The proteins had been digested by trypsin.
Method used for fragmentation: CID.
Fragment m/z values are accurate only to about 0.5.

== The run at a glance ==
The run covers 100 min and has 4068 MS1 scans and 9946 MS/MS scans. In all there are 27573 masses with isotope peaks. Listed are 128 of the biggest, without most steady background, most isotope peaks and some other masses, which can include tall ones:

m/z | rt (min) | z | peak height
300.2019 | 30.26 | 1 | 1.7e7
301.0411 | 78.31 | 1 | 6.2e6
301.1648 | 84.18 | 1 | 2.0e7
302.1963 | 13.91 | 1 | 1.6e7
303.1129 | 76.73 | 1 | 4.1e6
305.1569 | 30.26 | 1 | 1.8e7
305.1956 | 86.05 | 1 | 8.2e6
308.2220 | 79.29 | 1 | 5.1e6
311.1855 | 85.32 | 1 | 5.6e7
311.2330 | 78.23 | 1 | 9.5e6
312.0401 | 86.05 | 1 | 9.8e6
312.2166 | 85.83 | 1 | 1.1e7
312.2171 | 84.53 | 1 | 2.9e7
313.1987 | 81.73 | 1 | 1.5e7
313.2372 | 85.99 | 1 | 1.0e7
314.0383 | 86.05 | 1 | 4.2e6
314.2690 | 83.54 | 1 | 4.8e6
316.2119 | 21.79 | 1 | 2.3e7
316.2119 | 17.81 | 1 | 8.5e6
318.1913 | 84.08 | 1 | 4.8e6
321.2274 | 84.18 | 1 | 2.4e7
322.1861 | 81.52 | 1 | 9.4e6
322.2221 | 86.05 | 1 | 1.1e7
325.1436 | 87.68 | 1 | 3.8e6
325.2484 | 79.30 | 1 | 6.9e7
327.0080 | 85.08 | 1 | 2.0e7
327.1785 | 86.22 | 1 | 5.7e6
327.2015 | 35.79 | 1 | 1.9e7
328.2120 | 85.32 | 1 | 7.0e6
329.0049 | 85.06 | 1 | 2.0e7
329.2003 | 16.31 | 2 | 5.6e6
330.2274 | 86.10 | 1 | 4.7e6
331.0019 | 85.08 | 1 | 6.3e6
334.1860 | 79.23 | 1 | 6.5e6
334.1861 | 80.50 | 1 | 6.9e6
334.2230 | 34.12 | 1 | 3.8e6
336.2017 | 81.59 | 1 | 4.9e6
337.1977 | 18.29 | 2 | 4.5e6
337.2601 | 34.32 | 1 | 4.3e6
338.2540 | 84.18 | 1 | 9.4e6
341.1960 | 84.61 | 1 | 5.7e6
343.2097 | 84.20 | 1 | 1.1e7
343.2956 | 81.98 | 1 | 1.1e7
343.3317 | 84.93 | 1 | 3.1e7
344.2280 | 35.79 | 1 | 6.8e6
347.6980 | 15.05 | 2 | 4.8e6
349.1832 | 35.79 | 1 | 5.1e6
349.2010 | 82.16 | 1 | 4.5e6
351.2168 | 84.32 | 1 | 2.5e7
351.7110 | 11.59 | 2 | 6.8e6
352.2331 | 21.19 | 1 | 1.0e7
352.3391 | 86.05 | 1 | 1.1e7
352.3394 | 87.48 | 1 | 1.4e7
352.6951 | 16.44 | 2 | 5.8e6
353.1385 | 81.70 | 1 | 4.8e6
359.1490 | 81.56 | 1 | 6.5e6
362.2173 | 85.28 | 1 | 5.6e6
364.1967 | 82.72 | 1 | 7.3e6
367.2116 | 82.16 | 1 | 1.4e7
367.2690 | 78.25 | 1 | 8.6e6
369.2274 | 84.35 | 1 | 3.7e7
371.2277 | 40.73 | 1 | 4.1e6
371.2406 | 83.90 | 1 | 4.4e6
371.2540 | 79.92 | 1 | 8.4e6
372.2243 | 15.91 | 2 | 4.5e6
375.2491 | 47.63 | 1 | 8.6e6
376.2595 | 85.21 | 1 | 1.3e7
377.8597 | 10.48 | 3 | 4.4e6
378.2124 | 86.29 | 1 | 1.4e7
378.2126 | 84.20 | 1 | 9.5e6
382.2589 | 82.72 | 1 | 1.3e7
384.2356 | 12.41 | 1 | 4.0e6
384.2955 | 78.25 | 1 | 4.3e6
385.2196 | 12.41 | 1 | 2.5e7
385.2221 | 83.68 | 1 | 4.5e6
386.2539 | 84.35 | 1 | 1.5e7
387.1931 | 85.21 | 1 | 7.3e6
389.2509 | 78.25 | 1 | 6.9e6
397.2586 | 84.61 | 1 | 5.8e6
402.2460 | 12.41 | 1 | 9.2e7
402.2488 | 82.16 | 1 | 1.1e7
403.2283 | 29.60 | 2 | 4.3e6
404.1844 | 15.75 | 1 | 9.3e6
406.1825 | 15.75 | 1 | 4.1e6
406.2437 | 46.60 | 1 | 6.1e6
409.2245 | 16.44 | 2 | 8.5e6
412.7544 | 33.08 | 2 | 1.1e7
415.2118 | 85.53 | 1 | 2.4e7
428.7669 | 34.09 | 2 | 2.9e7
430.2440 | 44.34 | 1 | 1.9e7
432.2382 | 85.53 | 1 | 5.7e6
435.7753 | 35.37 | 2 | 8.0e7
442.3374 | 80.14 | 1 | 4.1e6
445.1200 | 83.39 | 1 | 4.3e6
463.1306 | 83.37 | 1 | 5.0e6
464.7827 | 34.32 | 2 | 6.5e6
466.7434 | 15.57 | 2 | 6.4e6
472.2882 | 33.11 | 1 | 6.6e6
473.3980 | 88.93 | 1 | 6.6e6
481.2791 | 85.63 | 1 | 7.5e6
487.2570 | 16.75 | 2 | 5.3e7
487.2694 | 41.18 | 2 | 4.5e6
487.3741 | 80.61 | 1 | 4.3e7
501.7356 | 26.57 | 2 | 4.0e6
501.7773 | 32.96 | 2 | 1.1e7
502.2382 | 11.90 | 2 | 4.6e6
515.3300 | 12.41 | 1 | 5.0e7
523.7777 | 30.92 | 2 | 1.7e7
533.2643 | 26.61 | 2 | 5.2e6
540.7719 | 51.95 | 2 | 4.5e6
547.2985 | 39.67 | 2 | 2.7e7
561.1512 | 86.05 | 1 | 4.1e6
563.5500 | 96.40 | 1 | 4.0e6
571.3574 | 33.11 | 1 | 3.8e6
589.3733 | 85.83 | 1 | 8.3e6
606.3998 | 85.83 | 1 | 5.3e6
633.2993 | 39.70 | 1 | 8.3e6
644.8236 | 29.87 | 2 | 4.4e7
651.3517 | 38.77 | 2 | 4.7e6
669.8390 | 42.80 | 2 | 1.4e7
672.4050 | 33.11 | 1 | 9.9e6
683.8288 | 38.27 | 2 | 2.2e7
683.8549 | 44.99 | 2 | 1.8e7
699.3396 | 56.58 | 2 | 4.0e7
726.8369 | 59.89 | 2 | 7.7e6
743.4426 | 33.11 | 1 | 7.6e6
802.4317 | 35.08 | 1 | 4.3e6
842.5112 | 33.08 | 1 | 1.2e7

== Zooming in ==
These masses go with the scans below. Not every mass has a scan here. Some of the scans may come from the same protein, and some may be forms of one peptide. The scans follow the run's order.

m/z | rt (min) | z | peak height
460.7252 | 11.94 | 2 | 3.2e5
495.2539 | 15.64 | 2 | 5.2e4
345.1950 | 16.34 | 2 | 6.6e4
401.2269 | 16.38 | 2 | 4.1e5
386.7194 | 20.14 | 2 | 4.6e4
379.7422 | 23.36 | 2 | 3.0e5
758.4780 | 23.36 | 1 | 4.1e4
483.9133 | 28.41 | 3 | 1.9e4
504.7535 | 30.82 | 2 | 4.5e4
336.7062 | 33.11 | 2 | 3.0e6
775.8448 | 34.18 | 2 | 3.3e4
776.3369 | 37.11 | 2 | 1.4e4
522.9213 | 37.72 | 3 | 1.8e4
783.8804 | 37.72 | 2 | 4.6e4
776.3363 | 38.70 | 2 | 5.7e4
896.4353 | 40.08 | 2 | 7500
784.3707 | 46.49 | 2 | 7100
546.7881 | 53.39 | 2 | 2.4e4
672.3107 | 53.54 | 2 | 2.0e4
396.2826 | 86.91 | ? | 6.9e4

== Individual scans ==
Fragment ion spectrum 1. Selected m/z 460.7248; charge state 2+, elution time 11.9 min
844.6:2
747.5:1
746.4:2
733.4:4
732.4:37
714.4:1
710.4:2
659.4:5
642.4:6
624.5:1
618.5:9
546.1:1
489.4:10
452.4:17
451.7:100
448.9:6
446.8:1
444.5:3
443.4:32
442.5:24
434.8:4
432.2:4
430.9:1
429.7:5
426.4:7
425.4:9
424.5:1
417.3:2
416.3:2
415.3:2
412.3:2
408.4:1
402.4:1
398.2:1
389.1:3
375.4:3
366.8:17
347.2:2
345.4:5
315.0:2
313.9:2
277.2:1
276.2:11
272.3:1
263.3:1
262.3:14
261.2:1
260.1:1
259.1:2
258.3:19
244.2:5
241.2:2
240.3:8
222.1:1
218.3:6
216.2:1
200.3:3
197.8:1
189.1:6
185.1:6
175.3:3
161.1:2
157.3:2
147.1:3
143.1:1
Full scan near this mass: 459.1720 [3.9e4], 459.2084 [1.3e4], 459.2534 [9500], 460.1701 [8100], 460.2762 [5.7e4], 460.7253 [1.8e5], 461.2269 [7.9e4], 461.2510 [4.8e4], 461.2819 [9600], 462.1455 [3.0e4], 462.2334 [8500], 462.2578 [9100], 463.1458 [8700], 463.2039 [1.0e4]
Ions assigned: y1 = 175.3 | y2 = 262.3 | y3 = 375.4 | y4 = 489.4 | y5 = 618.5 | y6 = 732.4 | y6^2 = 366.8 | b2 = 189.1 | b4 = 432.2 | b6 = 659.4 | b7 = 746.4 | y2-H2O = 244.2 | b6-NH3 = 642.4 | prec-H2O^2 = 451.7 | y6+i = 733.4 | b7+i = 747.5
Ranked matches: {"STNENISR": "99%"}
Protein: Putative cell wall binding repeat-containing protein (SAMN02745229_04032, A0A1M6G673, Butyrivibrio fibrisolvens)

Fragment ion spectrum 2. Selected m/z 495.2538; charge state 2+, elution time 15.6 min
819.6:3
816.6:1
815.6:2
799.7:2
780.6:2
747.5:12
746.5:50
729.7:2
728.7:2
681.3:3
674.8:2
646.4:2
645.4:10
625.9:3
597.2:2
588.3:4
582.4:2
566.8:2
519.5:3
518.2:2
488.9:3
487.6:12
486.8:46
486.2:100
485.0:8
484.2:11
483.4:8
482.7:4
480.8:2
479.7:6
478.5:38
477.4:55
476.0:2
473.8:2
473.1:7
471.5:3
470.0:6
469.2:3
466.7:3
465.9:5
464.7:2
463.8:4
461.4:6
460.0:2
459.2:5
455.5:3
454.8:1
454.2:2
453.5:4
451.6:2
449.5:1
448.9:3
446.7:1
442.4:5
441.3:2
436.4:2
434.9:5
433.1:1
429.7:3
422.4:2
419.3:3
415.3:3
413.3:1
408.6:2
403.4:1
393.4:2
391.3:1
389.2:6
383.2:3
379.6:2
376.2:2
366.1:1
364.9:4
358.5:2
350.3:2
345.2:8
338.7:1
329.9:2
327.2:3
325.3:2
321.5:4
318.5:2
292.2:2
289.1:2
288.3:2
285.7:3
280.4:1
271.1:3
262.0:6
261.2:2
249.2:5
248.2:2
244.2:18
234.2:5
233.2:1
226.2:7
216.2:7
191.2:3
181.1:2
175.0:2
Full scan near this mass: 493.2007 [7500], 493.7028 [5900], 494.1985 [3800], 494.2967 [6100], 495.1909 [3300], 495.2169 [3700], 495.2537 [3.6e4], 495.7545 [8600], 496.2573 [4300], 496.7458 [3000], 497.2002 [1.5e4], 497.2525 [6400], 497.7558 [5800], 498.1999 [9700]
Ions assigned: y2 = 288.3 | y3 = 389.2 | y5 = 588.3 | y6 = 645.4 | y7 = 746.5 | b2 = 244.2 | b3 = 345.2 | b2-H2O = 226.2 | b3-H2O = 327.2 | a2 = 216.2 | prec-H2O^2 = 486.2 | y6+i = 646.4 | y7+i = 747.5
Ranked matches: {"NETGAQTLR": "95%"}
Protein: BREX system P-loop protein BrxC (SAMN02745229_01197, A0A1M5WZ67, Butyrivibrio fibrisolvens)

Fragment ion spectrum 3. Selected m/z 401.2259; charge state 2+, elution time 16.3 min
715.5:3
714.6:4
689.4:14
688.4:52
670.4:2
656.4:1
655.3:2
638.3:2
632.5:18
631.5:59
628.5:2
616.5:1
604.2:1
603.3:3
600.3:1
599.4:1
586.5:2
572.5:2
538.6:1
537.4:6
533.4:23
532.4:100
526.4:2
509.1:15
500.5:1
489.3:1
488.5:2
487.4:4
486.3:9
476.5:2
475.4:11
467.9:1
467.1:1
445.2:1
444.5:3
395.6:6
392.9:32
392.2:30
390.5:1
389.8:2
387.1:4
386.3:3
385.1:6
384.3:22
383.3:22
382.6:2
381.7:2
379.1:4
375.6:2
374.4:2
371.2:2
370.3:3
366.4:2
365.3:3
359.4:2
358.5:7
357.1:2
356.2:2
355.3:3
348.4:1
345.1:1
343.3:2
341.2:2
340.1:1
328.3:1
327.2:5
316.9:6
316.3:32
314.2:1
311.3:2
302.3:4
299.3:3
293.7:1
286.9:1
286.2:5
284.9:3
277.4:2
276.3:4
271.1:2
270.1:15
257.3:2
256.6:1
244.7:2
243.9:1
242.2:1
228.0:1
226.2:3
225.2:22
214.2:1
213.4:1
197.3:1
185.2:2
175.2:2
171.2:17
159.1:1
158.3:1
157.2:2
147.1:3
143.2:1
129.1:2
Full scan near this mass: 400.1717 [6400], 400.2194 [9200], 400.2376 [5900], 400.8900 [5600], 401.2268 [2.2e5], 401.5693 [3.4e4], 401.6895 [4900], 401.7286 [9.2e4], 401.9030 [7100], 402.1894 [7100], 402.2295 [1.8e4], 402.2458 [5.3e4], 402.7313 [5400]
Ions assigned: y1 = 147.1 | y2 = 276.3 | y4 = 475.4 | y5 = 532.4 | y6 = 631.5 | y6^2 = 316.3 | y7 = 688.4 | b2 = 171.2 | b4 = 327.2 | a4 = 299.3 | a5 = 370.3 | prec-H2O^2 = 392.2 | y4+i = 476.5 | y5+i = 533.4 | y6+i = 632.5 | y7+i = 689.4
Ranked matches: {"IGVGAQEK": "99%"}
Protein: Putative cell wall binding repeat-containing protein (SAMN02745229_04032, A0A1M6G673, Butyrivibrio fibrisolvens)

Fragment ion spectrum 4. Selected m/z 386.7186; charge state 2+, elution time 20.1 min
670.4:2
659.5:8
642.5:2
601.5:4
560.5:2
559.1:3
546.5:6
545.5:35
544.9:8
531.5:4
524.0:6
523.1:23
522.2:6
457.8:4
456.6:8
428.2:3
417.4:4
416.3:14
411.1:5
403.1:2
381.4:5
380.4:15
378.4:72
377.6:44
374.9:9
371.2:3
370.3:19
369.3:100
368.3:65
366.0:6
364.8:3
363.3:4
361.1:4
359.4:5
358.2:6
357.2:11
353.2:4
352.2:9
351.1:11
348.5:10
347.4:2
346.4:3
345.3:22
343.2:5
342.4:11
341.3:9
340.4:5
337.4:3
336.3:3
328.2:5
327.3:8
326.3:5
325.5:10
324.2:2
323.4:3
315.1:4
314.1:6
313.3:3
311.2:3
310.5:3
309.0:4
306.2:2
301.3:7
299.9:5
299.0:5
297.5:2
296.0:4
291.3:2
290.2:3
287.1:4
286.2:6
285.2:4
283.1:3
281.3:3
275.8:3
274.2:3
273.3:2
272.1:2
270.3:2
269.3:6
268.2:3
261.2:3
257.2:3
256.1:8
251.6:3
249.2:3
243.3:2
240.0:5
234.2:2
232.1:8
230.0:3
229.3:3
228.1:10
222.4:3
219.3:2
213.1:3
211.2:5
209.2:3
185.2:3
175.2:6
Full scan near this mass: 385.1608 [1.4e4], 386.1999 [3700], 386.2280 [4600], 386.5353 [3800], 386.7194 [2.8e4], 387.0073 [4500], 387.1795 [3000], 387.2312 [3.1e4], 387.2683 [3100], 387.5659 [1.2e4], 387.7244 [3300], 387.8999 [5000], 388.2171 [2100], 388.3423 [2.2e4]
Ions assigned: y1 = 175.2 | y2 = 232.1 | y3 = 345.3 | y4 = 416.3 | y5 = 545.5 | y6 = 659.5 | b2 = 228.1 | b3 = 357.2 | b4 = 428.2 | y3-H2O = 327.3 | prec-H2O^2 = 377.6 | y4+i = 417.4 | y5+i = 546.5
Ranked matches: {"INEAIGR": "90%"}
Protein: BREX system P-loop protein BrxC (SAMN02745229_01197, A0A1M5WZ67, Butyrivibrio fibrisolvens)

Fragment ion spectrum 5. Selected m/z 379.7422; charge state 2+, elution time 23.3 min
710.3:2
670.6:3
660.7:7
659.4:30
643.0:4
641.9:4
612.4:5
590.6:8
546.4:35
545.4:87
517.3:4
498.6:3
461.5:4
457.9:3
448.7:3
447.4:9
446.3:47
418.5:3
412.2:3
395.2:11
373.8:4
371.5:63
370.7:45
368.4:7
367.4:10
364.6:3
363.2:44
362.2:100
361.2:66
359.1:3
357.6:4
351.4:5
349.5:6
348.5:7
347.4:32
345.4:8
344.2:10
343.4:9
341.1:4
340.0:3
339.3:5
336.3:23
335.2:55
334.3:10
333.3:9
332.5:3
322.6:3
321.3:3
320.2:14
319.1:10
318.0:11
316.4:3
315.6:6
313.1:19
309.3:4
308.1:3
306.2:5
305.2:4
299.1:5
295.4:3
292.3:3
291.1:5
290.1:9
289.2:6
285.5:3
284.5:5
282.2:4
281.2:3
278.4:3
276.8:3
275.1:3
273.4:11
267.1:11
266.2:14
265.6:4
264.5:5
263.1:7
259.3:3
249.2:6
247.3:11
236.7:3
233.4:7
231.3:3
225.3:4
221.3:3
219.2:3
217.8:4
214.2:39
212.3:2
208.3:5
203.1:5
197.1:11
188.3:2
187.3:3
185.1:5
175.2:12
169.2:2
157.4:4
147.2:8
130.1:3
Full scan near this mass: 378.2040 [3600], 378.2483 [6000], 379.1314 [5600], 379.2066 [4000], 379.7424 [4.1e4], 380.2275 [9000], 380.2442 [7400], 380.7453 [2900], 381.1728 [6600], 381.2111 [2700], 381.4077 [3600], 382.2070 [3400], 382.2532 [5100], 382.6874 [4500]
Ions assigned: y1 = 147.2 | y3 = 347.4 | y4 = 446.3 | y5 = 545.4 | y5^2 = 273.4 | y6 = 659.4 | b2 = 214.2 | b3 = 313.1 | b4 = 412.2 | b6 = 612.4 | y1-NH3 = 130.1 | b2-NH3 = 197.1 | b4-NH3 = 395.2 | prec-H2O^2 = 370.7 | y4+i = 447.4 | y5+i = 546.4
Ranked matches: {"VNVVTVK": "90%"}
Protein: Putative cell wall binding repeat-containing protein (SAMN02745229_04032, A0A1M6G673, Butyrivibrio fibrisolvens)

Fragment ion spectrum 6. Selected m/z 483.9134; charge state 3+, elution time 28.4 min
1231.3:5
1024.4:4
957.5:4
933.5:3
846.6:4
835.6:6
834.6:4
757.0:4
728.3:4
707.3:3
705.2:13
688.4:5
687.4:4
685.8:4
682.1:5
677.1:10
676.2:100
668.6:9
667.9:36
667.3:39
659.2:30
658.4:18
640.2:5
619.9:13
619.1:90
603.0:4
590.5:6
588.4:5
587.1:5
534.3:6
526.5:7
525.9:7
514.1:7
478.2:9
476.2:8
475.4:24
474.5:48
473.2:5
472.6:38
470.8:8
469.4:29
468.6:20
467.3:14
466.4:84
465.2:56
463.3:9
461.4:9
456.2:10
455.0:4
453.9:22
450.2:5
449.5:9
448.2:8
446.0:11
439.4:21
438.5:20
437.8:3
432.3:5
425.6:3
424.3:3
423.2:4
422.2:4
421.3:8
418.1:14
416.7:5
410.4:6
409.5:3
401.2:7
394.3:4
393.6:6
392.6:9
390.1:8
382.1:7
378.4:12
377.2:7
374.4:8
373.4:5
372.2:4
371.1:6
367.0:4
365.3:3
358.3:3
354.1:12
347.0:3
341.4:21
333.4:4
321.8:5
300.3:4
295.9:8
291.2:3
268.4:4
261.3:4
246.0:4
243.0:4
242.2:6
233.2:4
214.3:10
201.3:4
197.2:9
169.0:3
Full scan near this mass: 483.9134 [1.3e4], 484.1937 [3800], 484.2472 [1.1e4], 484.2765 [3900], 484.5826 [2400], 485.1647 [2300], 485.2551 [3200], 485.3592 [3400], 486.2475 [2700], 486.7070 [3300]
Ions assigned: y3 = 377.2 | y6^2 = 374.4 | y7 = 834.6 | y7^2 = 418.1 | y8^2 = 468.6 | y9^2 = 525.9 | y10^2 = 590.5 | y11^2 = 619.1 | y12^2 = 676.2 | b2 = 214.3 | b2-NH3 = 197.2 | prec-H2O^3 = 478.2
Ranked matches: {"VNGEDTSKEIVMK": "99%"}
Protein: Putative cell wall binding repeat-containing protein (SAMN02745229_04032, A0A1M6G673, Butyrivibrio fibrisolvens)

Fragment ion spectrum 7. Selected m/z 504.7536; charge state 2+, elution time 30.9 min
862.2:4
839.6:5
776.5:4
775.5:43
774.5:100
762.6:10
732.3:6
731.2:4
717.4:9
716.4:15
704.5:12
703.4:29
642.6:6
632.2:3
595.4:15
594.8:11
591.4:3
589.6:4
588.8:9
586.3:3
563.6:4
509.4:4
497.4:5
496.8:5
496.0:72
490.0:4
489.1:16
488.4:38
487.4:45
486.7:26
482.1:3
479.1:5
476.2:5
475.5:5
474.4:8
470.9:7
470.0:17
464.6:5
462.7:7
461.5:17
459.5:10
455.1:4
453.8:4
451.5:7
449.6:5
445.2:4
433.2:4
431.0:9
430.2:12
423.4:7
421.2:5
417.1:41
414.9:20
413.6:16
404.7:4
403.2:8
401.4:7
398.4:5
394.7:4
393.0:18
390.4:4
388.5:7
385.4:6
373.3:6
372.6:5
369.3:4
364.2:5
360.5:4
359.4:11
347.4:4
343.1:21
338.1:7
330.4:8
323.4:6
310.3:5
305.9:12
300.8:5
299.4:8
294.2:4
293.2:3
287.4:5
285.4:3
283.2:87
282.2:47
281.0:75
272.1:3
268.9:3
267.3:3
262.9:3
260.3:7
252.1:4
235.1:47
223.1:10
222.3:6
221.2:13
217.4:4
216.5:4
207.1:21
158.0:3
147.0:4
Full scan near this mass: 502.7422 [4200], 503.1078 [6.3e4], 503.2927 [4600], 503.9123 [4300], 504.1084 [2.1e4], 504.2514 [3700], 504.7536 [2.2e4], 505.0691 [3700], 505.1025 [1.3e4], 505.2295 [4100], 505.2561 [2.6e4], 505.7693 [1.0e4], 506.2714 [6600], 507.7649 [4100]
Ions assigned: y1 = 147.0 | y2 = 260.3 | y5 = 459.5 | y7 = 703.4 | y8 = 774.5 | b2 = 235.1 | b4 = 421.2 | b4-H2O = 403.2 | a2 = 207.1 | prec-H2O^2 = 496.0 | y7+i = 704.5 | y8+i = 775.5
Ranked matches: {"AYADEAGALK": "95%"}
Protein: BREX system P-loop protein BrxC (SAMN02745229_01197, A0A1M5WZ67, Butyrivibrio fibrisolvens)

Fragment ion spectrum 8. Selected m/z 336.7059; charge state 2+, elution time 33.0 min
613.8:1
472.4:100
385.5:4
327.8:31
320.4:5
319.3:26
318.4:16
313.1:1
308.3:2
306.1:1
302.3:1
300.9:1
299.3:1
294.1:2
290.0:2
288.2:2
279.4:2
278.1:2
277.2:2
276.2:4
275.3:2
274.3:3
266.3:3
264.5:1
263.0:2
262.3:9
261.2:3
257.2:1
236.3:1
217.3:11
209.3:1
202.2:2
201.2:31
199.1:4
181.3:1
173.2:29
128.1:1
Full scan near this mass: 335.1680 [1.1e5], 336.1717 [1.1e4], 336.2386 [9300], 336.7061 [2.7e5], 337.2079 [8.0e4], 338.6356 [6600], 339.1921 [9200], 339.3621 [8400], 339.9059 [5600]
Ions assigned: -
Ranked matches: unidentified

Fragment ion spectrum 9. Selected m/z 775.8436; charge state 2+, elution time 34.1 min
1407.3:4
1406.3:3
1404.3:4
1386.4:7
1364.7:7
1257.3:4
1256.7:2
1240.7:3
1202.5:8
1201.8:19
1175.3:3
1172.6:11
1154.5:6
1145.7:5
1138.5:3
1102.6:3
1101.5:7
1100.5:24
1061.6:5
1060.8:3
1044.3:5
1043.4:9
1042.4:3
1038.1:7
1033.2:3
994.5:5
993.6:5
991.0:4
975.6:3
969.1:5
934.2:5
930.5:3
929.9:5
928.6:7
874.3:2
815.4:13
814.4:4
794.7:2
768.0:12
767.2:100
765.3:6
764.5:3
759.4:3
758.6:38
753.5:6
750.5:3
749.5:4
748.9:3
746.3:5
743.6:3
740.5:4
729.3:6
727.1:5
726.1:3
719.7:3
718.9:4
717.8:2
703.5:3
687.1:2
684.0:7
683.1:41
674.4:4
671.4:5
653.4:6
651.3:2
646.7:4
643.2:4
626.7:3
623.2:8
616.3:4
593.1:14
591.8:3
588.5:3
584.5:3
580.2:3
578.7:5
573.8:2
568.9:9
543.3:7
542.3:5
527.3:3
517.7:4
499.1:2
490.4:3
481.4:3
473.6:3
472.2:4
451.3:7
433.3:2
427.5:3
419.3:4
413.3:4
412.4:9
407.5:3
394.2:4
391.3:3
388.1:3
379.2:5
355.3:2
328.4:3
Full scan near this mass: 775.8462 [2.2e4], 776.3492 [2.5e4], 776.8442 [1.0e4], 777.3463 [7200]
Ions assigned: y3 = 379.2 | y7 = 814.4 | y8 = 928.6 | y9 = 1043.4 | y10 = 1100.5 | y11 = 1201.8 | y12 = 1364.7 | y12^2 = 683.1 | b4 = 451.3 | b6 = 623.2 | b11 = 1172.6 | b4-H2O = 433.3 | b11-H2O = 1154.5 | b12-NH3 = 1256.7 | prec-H2O^2 = 767.2 | y9+i = 1044.3 | y10+i = 1101.5
Ranked matches: {"VSYTGDNGNTYTMK": "99%"}
Protein: Putative cell wall binding repeat-containing protein (SAMN02745229_04032, A0A1M6G673, Butyrivibrio fibrisolvens)

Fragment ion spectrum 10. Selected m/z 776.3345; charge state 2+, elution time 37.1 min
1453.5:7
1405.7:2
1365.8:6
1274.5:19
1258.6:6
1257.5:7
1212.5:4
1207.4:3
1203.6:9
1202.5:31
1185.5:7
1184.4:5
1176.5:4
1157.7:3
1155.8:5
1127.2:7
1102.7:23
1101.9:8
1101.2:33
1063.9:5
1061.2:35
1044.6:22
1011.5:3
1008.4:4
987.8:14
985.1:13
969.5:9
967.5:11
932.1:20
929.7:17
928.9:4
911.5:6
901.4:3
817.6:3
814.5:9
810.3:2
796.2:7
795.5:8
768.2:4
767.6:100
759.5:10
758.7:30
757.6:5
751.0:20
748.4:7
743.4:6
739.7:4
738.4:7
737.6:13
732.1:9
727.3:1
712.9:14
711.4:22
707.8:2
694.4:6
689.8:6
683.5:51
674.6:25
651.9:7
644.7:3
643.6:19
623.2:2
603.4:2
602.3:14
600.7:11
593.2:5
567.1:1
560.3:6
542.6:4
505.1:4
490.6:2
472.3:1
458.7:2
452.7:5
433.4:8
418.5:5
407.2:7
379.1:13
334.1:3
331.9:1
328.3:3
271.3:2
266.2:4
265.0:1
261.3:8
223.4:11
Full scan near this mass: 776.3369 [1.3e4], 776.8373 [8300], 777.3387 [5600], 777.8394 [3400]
Relative to scan 9, the neutral mass is about 0.98 Da heavier. The peaks in common include that scan's b6, y3, y7 and y12^2.
Ions assigned: y3 = 379.1 | y5 = 643.6 | y7 = 814.5 | y8 = 929.7 | y9 = 1044.6 | y10 = 1101.2 | y11 = 1202.5 | y12^2 = 683.5 | b6 = 623.2 | b8 = 795.5 | b12 = 1274.5 | b13 = 1405.7 | y8-H2O = 911.5 | y11-H2O = 1184.4 | y11-NH3 = 1185.5 | b4-H2O = 433.4 | b12-NH3 = 1257.5 | prec-H2O^2 = 767.6 | y5+i = 644.7 | y11+i = 1203.6 | b12-NH3+i = 1258.6
Ranked matches: {"VSYTGDN[Deamidated]GNTYTMK": "99%"}
Protein: Putative cell wall binding repeat-containing protein (SAMN02745229_04032, A0A1M6G673, Butyrivibrio fibrisolvens)

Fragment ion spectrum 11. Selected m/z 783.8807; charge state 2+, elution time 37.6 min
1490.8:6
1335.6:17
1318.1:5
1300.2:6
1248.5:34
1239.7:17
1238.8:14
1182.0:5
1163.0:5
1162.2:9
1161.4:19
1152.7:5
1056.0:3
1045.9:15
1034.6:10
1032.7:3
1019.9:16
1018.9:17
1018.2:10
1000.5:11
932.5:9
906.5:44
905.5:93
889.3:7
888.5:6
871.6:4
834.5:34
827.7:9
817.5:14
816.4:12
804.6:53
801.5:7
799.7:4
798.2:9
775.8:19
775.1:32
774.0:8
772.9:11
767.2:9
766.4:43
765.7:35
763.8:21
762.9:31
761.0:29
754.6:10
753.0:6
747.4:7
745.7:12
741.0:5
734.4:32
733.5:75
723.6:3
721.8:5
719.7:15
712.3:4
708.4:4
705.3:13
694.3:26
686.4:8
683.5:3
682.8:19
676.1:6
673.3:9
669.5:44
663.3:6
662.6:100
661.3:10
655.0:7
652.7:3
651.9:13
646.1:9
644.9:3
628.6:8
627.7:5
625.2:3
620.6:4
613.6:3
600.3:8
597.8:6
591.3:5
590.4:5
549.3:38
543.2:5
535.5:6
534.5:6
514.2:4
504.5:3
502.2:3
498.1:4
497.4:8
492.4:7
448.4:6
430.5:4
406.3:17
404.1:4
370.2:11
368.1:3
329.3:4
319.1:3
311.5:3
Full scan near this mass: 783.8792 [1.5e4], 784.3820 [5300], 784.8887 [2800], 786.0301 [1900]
Ions assigned: y3 = 319.1 | y4 = 406.3 | y5 = 534.5 | y7 = 733.5 | y8 = 804.6 | y9 = 905.5 | y11^2 = 591.3 | y12 = 1238.8 | y13^2 = 669.5 | b3 = 329.3 | b5 = 549.3 | b8 = 834.5 | b11 = 1161.4 | b12 = 1248.5 | b13 = 1335.6 | y10-H2O = 1000.5 | b4-H2O = 368.1 | b8-H2O = 816.4 | b8-NH3 = 817.5 | y6 or b6 = 662.6 | prec-H2O^2 = 775.1 | y7+i = 734.4 | y9+i = 906.5 | b11+i = 1162.2
Ranked matches: {"NDVGYITAAQQSSGR": "99%"}
Protein: Putative cell wall binding repeat-containing protein (SAMN02745229_04032, A0A1M6G673, Butyrivibrio fibrisolvens)

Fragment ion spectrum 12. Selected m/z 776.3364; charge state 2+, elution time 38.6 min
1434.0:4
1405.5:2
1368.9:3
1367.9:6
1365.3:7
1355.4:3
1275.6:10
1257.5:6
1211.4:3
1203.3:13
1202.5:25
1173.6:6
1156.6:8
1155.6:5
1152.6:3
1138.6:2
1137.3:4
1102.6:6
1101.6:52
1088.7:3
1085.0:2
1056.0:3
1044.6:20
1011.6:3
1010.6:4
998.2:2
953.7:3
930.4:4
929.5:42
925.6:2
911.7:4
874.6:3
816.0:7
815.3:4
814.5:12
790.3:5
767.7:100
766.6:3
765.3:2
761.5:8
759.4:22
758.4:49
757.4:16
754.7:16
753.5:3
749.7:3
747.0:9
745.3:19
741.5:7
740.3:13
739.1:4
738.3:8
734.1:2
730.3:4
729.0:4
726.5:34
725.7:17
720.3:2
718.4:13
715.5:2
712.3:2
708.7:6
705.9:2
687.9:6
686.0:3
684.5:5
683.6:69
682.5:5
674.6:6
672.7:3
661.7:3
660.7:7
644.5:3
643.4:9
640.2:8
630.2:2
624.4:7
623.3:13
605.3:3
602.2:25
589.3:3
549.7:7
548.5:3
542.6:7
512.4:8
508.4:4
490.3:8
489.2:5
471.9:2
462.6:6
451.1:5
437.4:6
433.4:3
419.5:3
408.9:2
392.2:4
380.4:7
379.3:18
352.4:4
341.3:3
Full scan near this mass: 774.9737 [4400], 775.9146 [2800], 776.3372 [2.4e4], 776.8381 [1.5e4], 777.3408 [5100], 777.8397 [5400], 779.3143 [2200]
The same precursor as scan 10. Shared peaks include scan 10's y3, y5, y7, y8, y9, y10, y11 and y12^2.
Ions assigned: y3 = 379.3 | y5 = 643.4 | y6 = 757.4 | y7 = 814.5 | y8 = 929.5 | y9 = 1044.6 | y10 = 1101.6 | y11 = 1202.5 | y12^2 = 683.6 | b5 = 508.4 | b6 = 623.3 | b7 = 738.3 | b10 = 1010.6 | b11 = 1173.6 | y6-NH3 = 740.3 | b4-H2O = 433.4 | b5-H2O = 490.3 | b6-H2O = 605.3 | b7-H2O = 720.3 | b11-NH3 = 1156.6 | b12-NH3 = 1257.5 | prec-H2O^2 = 767.7 | b6+i = 624.4 | y5+i = 644.5 | y6-NH3+i = 741.5 | y7+i = 815.3 | y8+i = 930.4 | b10+i = 1011.6 | y10+i = 1102.6
Ranked matches: {"VSYTGDN[Deamidated]GNTYTMK": "99%"}
Protein: Putative cell wall binding repeat-containing protein (SAMN02745229_04032, A0A1M6G673, Butyrivibrio fibrisolvens)

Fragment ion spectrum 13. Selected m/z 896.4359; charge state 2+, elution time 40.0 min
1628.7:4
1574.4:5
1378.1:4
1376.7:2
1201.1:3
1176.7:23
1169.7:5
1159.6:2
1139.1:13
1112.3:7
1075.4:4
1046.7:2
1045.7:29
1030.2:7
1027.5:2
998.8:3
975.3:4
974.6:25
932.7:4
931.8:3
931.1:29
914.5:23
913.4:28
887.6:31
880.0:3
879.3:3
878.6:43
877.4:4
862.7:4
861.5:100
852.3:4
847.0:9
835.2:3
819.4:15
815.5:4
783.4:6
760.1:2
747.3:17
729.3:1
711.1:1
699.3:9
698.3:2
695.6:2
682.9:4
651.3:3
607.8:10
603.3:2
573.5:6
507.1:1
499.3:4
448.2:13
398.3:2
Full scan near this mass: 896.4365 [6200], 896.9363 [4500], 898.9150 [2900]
Ions assigned: y4 = 448.2 | y7 = 747.3 | y8 = 861.5 | y9 = 974.6 | y10 = 1075.4 | y11 = 1176.7 | y13 = 1376.7 | y16^2 = 847.0 | b9 = 931.8 | b10 = 1045.7 | y7-H2O = 729.3 | y11-NH3 = 1159.6 | b4-H2O = 398.3 | b7-H2O = 699.3 | b9-H2O = 913.4 | b10-H2O = 1027.5 | b16-NH3 = 1628.7 | prec-H2O^2 = 887.6 | y8+i = 862.7 | b10+i = 1046.7
Ranked matches: {"VTNTSLTTINPSDDDAK": "99%"}
Protein: Putative cell wall binding repeat-containing protein (SAMN02745229_04032, A0A1M6G673, Butyrivibrio fibrisolvens)

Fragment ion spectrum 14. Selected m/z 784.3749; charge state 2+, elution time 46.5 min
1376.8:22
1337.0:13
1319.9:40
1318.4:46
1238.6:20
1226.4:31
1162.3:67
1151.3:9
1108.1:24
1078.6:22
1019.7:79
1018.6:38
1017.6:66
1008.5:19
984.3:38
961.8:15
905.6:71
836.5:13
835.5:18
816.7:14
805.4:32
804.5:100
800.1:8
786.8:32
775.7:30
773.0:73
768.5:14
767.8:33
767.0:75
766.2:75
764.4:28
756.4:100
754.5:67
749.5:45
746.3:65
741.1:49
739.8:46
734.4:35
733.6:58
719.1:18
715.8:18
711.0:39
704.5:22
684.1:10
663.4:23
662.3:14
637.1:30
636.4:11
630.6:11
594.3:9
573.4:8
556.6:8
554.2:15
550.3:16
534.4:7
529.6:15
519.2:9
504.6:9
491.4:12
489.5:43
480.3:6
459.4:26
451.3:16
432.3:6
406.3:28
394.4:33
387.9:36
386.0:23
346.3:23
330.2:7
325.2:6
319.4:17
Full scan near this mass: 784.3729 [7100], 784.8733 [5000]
Compared with scan 11, the neutral mass is about 0.99 Da heavier. The peaks in common include that scan's y3, y4, y5, y7, y8, y9 and y12.
Ions assigned: y3 = 319.4 | y4 = 406.3 | y5 = 534.4 | y6 = 662.3 | y7 = 733.6 | y8 = 804.5 | y9 = 905.6 | y10 = 1018.6 | y12 = 1238.6 | b3 = 330.2 | b5 = 550.3 | b6 = 663.4 | b7 = 764.4 | b8 = 835.5 | b13 = 1337.0 | b14-NH3 = 1376.8 | prec-H2O^2 = 775.7 | y8+i = 805.4
Ranked matches: {"N[Deamidated]DVGYITAAQQSSGR": "95%"}
Protein: Putative cell wall binding repeat-containing protein (SAMN02745229_04032, A0A1M6G673, Butyrivibrio fibrisolvens)

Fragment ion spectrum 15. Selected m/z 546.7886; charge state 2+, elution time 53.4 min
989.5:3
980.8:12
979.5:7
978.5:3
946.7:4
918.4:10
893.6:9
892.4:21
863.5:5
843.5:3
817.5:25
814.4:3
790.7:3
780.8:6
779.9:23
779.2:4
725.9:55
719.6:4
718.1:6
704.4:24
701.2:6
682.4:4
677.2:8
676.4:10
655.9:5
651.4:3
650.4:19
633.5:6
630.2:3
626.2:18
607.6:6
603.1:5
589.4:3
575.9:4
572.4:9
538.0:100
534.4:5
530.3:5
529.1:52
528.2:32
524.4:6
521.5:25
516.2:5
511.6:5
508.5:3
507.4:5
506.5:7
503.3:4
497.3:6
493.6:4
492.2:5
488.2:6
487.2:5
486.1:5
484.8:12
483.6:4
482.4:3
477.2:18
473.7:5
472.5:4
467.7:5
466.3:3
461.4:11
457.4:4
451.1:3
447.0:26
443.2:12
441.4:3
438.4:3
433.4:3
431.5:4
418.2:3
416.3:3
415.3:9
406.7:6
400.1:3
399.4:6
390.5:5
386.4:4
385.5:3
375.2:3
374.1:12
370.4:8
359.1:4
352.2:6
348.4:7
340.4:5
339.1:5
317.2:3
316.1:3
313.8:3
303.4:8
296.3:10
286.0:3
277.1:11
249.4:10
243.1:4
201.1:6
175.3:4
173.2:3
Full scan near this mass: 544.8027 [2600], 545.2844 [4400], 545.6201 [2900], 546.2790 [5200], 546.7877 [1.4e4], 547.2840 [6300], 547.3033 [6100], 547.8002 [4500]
Ions assigned: y2 = 303.4 | y3 = 374.1 | y4 = 521.5 | y5 = 650.4 | y7 = 892.4 | y7^2 = 447.0 | y8 = 979.5 | b2 = 201.1 | b4 = 443.2 | b5 = 572.4 | b8 = 918.4 | b3-H2O = 296.3 | a2 = 173.2 | prec-H2O^2 = 538.0 | y3+i = 375.2 | y5+i = 651.4 | y7+i = 893.6
Ranked matches: {"ISIEEFAQR": "99%"}
Protein: BREX system P-loop protein BrxC (SAMN02745229_01197, A0A1M5WZ67, Butyrivibrio fibrisolvens)

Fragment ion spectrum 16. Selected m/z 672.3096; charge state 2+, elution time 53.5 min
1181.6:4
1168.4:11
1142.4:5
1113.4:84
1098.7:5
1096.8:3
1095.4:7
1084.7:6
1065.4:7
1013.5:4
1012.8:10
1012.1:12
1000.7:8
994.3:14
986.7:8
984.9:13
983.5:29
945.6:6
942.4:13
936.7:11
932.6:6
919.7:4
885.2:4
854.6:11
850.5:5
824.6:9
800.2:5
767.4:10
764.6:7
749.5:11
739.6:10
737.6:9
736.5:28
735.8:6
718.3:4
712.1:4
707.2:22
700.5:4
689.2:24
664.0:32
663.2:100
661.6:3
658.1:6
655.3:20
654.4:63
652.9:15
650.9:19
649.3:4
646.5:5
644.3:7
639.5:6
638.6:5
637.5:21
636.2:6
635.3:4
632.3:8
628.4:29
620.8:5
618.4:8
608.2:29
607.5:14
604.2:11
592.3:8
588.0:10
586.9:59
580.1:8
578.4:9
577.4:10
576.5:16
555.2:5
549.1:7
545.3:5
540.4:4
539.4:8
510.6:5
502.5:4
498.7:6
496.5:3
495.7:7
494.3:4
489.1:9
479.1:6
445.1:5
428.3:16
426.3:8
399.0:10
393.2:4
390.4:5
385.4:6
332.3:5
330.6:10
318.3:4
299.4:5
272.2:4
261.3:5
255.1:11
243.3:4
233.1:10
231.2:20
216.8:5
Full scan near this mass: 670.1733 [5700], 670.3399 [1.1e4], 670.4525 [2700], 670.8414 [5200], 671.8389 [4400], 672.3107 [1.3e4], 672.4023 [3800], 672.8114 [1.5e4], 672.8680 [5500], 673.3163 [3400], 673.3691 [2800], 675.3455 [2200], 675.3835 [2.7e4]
Ions assigned: y2 = 231.2 | y4 = 479.1 | y5 = 580.1 | y6 = 637.5 | y7 = 736.5 | b5 = 445.1 | b6 = 608.2 | b7 = 707.2 | b11 = 1113.4 | y7-H2O = 718.3 | b5-NH3 = 428.3 | b7-H2O = 689.2 | b10-H2O = 994.3 | b11-H2O = 1095.4 | prec-H2O^2 = 663.2 | y6+i = 638.6 | y7+i = 737.6
Ranked matches: {"AGTNTYVGTFTPD": "99%"}
Protein: Putative cell wall binding repeat-containing protein (SAMN02745229_04032, A0A1M6G673, Butyrivibrio fibrisolvens)

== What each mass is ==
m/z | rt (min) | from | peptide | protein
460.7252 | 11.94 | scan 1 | STNENISR | Putative cell wall binding repeat-containing protein (A0A1M6G673)
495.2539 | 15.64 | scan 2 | NETGAQTLR | BREX system P-loop protein BrxC (A0A1M5WZ67)
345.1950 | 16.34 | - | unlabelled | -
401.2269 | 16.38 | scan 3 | IGVGAQEK | Putative cell wall binding repeat-containing protein (A0A1M6G673)
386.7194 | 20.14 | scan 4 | INEAIGR | BREX system P-loop protein BrxC (A0A1M5WZ67)
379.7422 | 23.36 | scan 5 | VNVVTVK | Putative cell wall binding repeat-containing protein (A0A1M6G673)
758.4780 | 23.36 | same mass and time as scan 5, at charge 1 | VNVVTVK | Putative cell wall binding repeat-containing protein (A0A1M6G673)
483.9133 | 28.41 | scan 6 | VNGEDTSKEIVMK | Putative cell wall binding repeat-containing protein (A0A1M6G673)
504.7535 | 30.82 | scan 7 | AYADEAGALK | BREX system P-loop protein BrxC (A0A1M5WZ67)
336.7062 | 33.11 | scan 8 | unlabelled | -
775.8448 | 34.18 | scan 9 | VSYTGDNGNTYTMK | Putative cell wall binding repeat-containing protein (A0A1M6G673)
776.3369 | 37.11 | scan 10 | VSYTGDN[Deamidated]GNTYTMK | Putative cell wall binding repeat-containing protein (A0A1M6G673)
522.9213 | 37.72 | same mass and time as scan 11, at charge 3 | NDVGYITAAQQSSGR | Putative cell wall binding repeat-containing protein (A0A1M6G673)
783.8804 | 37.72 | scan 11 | NDVGYITAAQQSSGR | Putative cell wall binding repeat-containing protein (A0A1M6G673)
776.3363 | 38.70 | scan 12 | VSYTGDN[Deamidated]GNTYTMK | Putative cell wall binding repeat-containing protein (A0A1M6G673)
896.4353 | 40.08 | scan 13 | VTNTSLTTINPSDDDAK | Putative cell wall binding repeat-containing protein (A0A1M6G673)
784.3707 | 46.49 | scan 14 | N[Deamidated]DVGYITAAQQSSGR | Putative cell wall binding repeat-containing protein (A0A1M6G673)
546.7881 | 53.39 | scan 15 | ISIEEFAQR | BREX system P-loop protein BrxC (A0A1M5WZ67)
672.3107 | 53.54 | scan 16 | AGTNTYVGTFTPD | Putative cell wall binding repeat-containing protein (A0A1M6G673)
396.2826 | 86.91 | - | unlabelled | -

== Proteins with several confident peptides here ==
- Scans 1, 3, 5, 6, 9, 10, 11, 12, 13, 14 and 16: 8 peptides of Putative cell wall binding repeat-containing protein (SAMN02745229_04032, A0A1M6G673, Butyrivibrio fibrisolvens). These scans cover residues 224-231, 440-446, 606-618, 893-907, 1155-1176, 1297-1313 and 1380-1392 of its 2089 residues.
- Scans 2, 4, 7 and 15: 4 peptides of BREX system P-loop protein BrxC (SAMN02745229_01197, A0A1M5WZ67, Butyrivibrio fibrisolvens). These scans cover residues 237-245, 346-354, 730-736 and 1103-1112 of its 1206 residues.